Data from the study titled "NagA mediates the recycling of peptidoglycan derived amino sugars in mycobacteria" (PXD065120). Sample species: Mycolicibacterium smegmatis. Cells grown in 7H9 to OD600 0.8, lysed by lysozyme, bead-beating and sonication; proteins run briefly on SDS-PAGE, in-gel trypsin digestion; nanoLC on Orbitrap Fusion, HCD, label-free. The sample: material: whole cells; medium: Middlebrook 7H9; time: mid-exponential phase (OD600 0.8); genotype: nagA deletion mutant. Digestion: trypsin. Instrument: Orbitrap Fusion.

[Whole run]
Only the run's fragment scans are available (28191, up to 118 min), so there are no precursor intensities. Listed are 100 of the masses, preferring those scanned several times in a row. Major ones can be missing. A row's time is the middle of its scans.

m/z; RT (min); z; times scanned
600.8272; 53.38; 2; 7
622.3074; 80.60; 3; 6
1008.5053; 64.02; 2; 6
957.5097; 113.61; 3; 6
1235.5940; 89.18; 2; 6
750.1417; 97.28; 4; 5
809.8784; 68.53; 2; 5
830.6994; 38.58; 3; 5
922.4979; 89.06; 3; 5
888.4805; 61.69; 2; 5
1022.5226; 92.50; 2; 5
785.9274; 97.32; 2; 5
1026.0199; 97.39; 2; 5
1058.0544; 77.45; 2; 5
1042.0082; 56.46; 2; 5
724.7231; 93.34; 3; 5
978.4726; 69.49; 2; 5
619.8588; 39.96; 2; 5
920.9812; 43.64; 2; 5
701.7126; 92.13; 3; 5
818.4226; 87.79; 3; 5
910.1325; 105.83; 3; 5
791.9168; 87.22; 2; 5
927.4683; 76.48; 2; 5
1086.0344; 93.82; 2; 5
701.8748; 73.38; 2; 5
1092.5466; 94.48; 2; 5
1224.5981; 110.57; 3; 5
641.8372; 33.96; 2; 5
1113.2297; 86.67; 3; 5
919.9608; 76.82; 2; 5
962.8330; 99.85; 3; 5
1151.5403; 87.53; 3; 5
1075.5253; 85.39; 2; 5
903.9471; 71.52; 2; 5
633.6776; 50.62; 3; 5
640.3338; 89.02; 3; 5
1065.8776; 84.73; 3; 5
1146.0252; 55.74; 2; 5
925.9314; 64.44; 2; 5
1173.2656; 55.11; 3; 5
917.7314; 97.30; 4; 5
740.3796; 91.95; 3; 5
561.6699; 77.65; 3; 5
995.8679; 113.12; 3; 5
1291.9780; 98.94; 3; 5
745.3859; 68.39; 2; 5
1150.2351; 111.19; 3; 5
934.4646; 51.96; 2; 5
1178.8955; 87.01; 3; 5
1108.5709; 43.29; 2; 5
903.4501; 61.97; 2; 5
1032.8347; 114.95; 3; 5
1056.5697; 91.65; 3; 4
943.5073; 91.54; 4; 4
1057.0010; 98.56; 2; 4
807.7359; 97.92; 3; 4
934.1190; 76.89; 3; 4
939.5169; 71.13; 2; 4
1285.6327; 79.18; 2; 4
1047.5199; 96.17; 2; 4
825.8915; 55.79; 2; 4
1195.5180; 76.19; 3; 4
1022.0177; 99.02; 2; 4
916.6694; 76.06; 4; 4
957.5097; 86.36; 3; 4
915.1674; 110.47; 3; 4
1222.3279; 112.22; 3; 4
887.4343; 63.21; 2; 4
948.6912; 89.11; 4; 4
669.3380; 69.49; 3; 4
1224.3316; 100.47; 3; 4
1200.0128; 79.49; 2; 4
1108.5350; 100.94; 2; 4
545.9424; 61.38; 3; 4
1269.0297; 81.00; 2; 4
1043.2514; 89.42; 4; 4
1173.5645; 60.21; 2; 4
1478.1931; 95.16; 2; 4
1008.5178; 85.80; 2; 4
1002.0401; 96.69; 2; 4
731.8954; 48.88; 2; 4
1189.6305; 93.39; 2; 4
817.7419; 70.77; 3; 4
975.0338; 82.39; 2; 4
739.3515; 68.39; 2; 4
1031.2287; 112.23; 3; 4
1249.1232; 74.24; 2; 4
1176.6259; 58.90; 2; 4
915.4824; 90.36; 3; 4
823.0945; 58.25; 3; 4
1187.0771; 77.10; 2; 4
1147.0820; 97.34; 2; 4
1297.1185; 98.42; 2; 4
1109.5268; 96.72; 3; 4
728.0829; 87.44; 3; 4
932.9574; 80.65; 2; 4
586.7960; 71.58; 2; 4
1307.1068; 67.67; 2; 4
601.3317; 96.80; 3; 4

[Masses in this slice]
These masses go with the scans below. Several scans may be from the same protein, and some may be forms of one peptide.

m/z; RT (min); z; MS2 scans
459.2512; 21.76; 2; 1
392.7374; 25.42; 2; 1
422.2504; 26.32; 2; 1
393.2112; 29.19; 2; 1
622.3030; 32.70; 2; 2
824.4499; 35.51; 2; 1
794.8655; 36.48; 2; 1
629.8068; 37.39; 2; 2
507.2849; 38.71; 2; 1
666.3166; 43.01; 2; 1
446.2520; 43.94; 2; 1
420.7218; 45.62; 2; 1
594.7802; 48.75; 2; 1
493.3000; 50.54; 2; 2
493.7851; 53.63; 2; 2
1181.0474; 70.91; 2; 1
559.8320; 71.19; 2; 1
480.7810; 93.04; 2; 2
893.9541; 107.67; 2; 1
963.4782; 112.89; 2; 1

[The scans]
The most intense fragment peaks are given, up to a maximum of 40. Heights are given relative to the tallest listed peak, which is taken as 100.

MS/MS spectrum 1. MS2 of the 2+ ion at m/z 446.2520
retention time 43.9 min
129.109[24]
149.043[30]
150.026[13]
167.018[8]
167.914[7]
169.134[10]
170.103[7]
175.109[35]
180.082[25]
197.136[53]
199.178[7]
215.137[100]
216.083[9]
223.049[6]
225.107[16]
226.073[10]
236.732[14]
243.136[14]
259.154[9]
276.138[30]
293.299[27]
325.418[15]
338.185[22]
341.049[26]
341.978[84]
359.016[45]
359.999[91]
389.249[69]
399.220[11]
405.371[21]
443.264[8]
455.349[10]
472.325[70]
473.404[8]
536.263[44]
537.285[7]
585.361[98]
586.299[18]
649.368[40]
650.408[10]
Peak identities: 389.25 y3 +LTR; 649.37 y5 +LM[+15.9949]; 243.14 b2 +EI; 215.14 a2
Suggested sequence: EILM[+15.9949]LTR - strong

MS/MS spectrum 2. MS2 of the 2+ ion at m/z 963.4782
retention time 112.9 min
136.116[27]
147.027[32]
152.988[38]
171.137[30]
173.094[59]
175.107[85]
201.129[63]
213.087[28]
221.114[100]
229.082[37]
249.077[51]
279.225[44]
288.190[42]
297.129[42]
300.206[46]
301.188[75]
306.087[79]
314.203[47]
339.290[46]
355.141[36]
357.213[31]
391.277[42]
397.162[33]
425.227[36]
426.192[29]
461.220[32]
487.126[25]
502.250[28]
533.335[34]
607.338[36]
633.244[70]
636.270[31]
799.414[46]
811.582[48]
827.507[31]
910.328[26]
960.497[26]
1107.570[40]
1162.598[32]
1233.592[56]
Peak identities: 960.50 y8; 1107.57 y9 +F; 201.13 b2 +SI; 314.20 b3 +L
Suggested sequence: SILADGFDFVLDLEESR - strong

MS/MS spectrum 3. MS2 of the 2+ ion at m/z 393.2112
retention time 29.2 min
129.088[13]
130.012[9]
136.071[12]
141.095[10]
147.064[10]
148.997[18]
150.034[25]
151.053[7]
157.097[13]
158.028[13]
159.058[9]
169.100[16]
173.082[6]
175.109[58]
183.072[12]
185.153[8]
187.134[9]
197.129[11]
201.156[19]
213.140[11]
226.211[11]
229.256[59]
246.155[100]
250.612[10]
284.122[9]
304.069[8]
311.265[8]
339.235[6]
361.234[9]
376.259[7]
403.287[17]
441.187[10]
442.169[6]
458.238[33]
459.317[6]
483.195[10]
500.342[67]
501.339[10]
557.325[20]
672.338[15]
Peak identities: 246.16 y2 +AR; 458.24 y4 +PD; 557.33 y5 +V; 672.34 y6 +D; 284.12 internal PDA
Suggested sequence: IDVPDAR - very strong

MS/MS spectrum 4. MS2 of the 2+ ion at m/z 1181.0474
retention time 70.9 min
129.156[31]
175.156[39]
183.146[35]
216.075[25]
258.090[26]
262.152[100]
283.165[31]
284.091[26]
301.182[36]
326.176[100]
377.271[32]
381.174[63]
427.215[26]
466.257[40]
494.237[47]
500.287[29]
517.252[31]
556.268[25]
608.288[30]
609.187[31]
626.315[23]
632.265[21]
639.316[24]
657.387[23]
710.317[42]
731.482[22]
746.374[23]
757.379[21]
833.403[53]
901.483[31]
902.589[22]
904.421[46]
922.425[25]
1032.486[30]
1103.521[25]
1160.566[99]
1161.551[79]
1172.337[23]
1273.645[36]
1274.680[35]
Peak identities: 746.37 y6; 833.40 y7 +S; 904.42 y8 +A; 1032.49 y9 +Q; 1103.52 y10 +A; 1160.57 y11 +G; 1273.65 y12 +I; 500.29 y4-NH3; 284.09 b3-NH3; 494.24 b5-NH3; 608.29 b6-H2O; 710.32 b7-NH3; 326.18 internal DPL; 427.22 internal PLDT; 556.27 internal PLDTE; 1161.55 y11 13C
Suggested sequence: QGDPLDTETMIGAQASNDQLEK - strong

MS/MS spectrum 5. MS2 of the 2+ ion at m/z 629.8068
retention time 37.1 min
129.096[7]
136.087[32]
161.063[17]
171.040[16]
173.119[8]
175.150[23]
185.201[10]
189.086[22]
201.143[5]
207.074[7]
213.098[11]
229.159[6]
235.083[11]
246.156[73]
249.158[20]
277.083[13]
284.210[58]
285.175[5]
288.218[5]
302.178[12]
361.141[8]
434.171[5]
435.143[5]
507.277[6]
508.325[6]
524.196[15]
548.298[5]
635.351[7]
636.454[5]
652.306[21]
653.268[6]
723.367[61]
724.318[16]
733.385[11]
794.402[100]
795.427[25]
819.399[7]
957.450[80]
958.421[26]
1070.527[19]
Peak identities: 246.16 y2 +AR; 652.31 y5 +QYD; 723.37 y6 +A; 794.40 y7 +A; 957.45 y8 +Y; 1070.53 y9 +L; 189.09 b2 +TS; 302.18 b3 +L
Suggested sequence: TSLYAAQYDAR - very strong

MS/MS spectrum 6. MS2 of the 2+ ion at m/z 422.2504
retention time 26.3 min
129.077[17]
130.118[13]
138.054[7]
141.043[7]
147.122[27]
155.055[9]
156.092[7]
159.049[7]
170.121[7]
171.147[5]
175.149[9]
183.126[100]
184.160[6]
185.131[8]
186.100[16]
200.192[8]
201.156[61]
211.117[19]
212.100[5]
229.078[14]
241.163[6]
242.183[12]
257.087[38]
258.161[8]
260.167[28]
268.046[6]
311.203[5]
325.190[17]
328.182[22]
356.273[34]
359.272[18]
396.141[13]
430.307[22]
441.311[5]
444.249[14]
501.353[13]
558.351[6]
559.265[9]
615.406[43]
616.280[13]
Peak identities: 359.27 y3 +VIK; 430.31 y4 +A; 501.35 y5 +A; 558.35 y6 +G; 615.41 y7 +G; 211.12 b2-H2O
Suggested sequence: EVGGAAVIK - strong

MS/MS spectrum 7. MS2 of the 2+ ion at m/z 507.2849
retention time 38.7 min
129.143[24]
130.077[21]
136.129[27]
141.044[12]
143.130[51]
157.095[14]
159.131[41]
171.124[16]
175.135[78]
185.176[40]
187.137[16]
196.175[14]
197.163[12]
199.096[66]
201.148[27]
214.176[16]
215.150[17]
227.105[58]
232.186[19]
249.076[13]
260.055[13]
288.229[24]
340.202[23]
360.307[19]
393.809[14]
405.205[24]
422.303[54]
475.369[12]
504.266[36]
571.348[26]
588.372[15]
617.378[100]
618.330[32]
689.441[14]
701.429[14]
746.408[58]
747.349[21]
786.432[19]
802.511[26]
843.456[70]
Peak identities: 405.21 y3 +TER; 504.27 y4 +V; 617.38 y5 +L; 746.41 y6 +E; 843.46 y7 +P
Suggested sequence: AVPELVTER - very strong

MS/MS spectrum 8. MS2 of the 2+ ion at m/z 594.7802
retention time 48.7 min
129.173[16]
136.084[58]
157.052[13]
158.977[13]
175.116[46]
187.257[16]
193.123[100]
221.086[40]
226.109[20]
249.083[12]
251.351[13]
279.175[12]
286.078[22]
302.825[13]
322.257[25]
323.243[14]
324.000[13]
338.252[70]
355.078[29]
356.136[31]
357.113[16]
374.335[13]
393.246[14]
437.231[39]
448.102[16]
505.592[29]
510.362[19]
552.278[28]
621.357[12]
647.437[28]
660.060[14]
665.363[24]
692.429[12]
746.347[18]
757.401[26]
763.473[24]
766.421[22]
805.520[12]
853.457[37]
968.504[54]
Peak identities: 175.12 y1 +R; 552.28 y4 +DYV; 665.36 y5 +L; 766.42 y6 +T; 853.46 y7 +S; 968.50 y8 +D; 221.09 b2 +GY
Suggested sequence: GYDSTLDYVR - very strong

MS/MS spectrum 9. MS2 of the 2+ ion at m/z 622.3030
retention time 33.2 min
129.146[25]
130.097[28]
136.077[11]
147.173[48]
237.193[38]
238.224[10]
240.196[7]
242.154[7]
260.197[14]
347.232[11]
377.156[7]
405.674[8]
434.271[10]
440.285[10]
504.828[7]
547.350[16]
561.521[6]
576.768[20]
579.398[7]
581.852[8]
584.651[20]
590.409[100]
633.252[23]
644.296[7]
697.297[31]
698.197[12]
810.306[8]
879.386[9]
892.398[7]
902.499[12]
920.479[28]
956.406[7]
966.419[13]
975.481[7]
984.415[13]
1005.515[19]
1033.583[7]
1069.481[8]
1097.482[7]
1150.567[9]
Peak identities: 260.20 y2 +LK; 347.23 y3 +S; 434.27 y4 +S; 547.35 y5 +L; 405.67 b6²⁺; 984.42 b8 +SS; 1097.48 b9 +L; 879.39 b7-H2O; 966.42 b8-H2O; 136.08 immonium Y
Suggested sequence: M[+15.9949]RDYDLSSLK - very strong

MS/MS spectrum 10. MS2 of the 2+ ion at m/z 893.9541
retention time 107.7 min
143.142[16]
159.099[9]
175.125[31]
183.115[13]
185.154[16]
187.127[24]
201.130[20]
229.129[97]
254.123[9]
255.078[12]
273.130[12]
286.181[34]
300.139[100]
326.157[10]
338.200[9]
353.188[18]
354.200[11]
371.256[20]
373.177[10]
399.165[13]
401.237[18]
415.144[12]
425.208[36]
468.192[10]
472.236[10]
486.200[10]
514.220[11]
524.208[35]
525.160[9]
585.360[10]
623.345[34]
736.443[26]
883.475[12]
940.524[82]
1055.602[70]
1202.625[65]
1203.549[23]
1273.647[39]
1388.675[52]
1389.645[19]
Peak identities: 175.13 y1 +R; 425.21 y3 +SY; 623.35 y5 +VV; 736.44 y6 +L; 883.48 y7 +F; 940.52 y8 +G; 1202.63 y10 +FD; 1273.65 y11 +A; 1388.68 y12 +D; 201.13 a2
Suggested sequence: LDAVDAFDGFLVVSYR - very strong

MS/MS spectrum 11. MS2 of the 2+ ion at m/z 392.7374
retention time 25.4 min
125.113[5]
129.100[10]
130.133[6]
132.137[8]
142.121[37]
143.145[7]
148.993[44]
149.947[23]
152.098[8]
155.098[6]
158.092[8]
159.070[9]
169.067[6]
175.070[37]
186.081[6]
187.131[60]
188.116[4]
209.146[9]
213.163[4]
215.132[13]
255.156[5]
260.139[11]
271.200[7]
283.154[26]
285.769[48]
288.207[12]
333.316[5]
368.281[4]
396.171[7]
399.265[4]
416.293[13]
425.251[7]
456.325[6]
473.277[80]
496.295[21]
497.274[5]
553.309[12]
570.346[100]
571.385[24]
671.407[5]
Peak identities: 288.21 y2 +IR; 473.28 y4 +GQ; 570.35 y5 +P; 671.41 y6 +T; 215.13 b2 +IT; 497.27 b5 +PGQ; 158.09 y1-NH3; 553.31 y5-NH3
Suggested sequence: ITPGQIR - very strong

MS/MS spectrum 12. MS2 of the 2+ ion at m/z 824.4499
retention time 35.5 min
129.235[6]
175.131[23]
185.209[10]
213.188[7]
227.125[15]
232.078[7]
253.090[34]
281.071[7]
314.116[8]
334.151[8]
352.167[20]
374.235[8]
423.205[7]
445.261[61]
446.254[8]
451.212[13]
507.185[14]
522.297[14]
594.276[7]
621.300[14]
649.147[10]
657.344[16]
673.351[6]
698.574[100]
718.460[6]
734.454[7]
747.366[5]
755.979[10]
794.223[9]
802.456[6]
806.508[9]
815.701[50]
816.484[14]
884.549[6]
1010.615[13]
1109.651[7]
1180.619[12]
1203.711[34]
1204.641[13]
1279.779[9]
Peak identities: 445.26 y5; 657.34 y7 +PD; 253.09 b2 +HD; 352.17 b3 +V; 451.21 b4 +V; 673.35 b13²⁺; 1180.62 y12-NH3; 334.15 b3-H2O
Suggested sequence: HDVVAVLTRPDAAAGR - strong

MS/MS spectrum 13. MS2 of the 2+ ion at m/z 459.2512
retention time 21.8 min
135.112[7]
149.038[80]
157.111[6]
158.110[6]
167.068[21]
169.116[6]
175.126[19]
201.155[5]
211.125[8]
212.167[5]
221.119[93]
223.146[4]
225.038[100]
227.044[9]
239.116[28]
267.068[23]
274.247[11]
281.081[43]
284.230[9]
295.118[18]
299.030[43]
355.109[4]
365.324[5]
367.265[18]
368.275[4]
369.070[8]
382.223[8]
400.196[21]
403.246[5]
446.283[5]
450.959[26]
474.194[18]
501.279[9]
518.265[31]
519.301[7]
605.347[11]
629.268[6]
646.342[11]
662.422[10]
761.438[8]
Peak identities: 403.25 b3 +RVF; 518.27 b4 +D; 646.34 b5 +Q; 157.11 y1-H2O; 382.22 y3-H2O
Suggested sequence: RVFDQPR - strong

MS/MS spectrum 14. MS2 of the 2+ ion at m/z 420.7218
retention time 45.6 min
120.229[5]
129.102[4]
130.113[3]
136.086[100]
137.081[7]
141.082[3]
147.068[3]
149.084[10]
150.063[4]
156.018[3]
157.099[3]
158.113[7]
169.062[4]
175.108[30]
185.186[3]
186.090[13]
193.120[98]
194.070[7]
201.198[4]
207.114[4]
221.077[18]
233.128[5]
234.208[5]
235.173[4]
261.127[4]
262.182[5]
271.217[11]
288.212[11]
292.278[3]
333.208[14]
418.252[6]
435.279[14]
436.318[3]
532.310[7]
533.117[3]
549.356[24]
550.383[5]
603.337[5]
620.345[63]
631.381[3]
Peak identities: 288.21 y2 +LR; 435.28 y3 +F; 620.35 y5 +AN; 418.25 y3-NH3; 603.34 y5-NH3
Suggested sequence: GYANFLR - very strong

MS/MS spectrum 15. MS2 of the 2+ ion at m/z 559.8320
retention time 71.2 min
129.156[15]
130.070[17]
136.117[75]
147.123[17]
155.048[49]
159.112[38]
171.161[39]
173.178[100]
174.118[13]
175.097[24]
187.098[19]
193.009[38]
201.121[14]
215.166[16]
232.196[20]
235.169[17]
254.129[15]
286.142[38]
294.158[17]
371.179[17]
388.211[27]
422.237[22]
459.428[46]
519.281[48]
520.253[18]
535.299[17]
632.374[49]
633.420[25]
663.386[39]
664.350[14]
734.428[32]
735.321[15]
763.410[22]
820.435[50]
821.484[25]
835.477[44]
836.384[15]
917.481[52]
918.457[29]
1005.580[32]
Peak identities: 422.24 y4; 663.39 y7 +GAL; 734.43 y8 +A; 835.48 y9 +T; 1005.58 y11 +GL
Suggested sequence: IGLTAGALGAFK - strong

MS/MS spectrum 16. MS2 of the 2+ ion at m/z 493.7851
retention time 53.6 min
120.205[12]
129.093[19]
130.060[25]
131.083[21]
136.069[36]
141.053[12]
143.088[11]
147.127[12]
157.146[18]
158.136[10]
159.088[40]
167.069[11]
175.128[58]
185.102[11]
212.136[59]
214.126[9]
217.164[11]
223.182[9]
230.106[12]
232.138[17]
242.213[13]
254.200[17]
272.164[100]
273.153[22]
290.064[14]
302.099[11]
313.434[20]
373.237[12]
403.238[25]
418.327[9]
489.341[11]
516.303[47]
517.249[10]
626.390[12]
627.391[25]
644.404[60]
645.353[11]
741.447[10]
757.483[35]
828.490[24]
Peak identities: 403.24 y3 +LDR; 516.30 y4 +I; 757.48 y6 +LQ; 828.49 y7 +A; 230.11 b3 +ASA; 131.08 a2
Suggested sequence: ASALQILDR - very strong

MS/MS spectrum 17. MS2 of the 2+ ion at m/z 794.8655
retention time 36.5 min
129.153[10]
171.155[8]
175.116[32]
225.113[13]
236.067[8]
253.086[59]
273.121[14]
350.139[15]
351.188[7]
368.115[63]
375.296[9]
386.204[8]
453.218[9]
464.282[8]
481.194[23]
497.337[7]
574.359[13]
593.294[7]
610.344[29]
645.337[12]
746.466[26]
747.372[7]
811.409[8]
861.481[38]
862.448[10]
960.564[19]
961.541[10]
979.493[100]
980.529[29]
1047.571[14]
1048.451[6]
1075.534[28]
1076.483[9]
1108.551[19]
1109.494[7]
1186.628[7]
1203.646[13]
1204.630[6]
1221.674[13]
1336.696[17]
Peak identities: 175.12 y1 +R; 811.41 y7; 979.49 y9 +PA; 1108.55 y10 +E; 253.09 b2 +DH; 368.12 b3 +D; 481.19 b4 +L; 273.12 y2-NH3; 1203.65 y11-H2O; 1204.63 y11-NH3
Suggested sequence: DHDLEPAGTYTVDR - strong

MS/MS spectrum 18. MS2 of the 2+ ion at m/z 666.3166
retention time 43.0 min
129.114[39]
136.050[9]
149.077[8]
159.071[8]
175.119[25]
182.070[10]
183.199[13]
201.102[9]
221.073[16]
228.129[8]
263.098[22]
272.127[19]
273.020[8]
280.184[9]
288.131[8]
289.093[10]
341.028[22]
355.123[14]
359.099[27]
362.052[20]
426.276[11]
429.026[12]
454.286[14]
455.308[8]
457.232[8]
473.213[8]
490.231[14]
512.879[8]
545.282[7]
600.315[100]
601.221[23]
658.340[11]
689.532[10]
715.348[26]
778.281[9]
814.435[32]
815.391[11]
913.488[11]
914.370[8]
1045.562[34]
Peak identities: 175.12 y1 +R; 600.32 y6; 715.35 y7 +D; 814.44 y8 +V; 913.49 y9 +V; 457.23 y9²⁺; 272.13 b3 +GVD; 129.11 immonium R
Suggested sequence: GVDM[+15.9949]VVDPVGGDR - very strong

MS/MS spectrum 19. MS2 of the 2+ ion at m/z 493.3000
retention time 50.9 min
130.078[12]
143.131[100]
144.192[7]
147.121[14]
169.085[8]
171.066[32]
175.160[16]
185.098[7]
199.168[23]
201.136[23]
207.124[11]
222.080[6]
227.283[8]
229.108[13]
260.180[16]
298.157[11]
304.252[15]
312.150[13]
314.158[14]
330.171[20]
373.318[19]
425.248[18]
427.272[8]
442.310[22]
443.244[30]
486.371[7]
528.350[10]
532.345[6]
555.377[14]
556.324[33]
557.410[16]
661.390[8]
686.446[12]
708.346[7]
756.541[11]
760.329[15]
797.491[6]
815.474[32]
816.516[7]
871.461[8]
Peak identities: 486.37 y4; 557.41 y5 +A; 686.45 y6 +E; 815.47 y7 +E; 797.49 y7-H2O
Suggested sequence: AVEEALLIK - strong

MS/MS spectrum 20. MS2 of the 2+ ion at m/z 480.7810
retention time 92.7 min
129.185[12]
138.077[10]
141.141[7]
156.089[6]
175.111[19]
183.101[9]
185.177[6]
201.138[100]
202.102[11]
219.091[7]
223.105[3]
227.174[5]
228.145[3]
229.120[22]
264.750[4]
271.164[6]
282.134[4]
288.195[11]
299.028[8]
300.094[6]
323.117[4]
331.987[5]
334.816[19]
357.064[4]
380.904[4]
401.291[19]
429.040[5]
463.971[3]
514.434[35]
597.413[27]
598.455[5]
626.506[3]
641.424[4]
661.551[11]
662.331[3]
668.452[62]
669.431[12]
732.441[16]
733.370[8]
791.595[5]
Peak identities: 288.20 y2 +LR; 401.29 y3 +L; 732.44 y6 +AM[+15.9949]L; 229.12 b2 +DL; 597.41 y5-CH4SO; 668.45 y6-CH4SO; 282.13 b3-H2O
Suggested sequence: DLAM[+15.9949]LLLR - strong

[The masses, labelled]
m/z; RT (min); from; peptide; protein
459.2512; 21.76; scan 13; RVFDQPR; folE
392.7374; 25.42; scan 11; ITPGQIR; MaoC-like dehydratase (I7F5F7)
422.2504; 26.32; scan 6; EVGGAAVIK; purK
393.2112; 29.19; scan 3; IDVPDAR; obg
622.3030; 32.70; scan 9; M[+15.9949]RDYDLSSLK; AMP-dependent synthetase and ligase (I7FS83)
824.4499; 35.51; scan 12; HDVVAVLTRPDAAAGR; fmt
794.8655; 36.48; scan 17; DHDLEPAGTYTVDR; Intracellular protease, PfpI family protein (A0QPV9)
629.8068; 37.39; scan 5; TSLYAAQYDAR; lysA
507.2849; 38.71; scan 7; AVPELVTER; Phosphomannomutase/phosphoglucomutase (A0QTG6)
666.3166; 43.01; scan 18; GVDM[+15.9949]VVDPVGGDR; fadB4
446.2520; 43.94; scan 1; EILM[+15.9949]LTR; rpsB
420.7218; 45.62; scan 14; GYANFLR; Acyl-CoA dehydrogenase FadE19 (I7GDZ5)
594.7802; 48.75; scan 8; GYDSTLDYVR; FO synthase (A0R2I4)
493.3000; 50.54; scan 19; AVEEALLIK; etfB
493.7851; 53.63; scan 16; ASALQILDR; biotin carboxylase (A0R1D8)
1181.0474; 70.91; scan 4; QGDPLDTETMIGAQASNDQLEK; Probable aldehyde dehydrogenase (A0QSN7)
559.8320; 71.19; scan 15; IGLTAGALGAFK; Dihydrodipicolinate synthase (A0QQU1)
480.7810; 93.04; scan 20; DLAM[+15.9949]LLLR; MSMEG_5536
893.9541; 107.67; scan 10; LDAVDAFDGFLVVSYR; Protease 2 (A0R4H9)
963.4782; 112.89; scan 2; SILADGFDFVLDLEESR; lat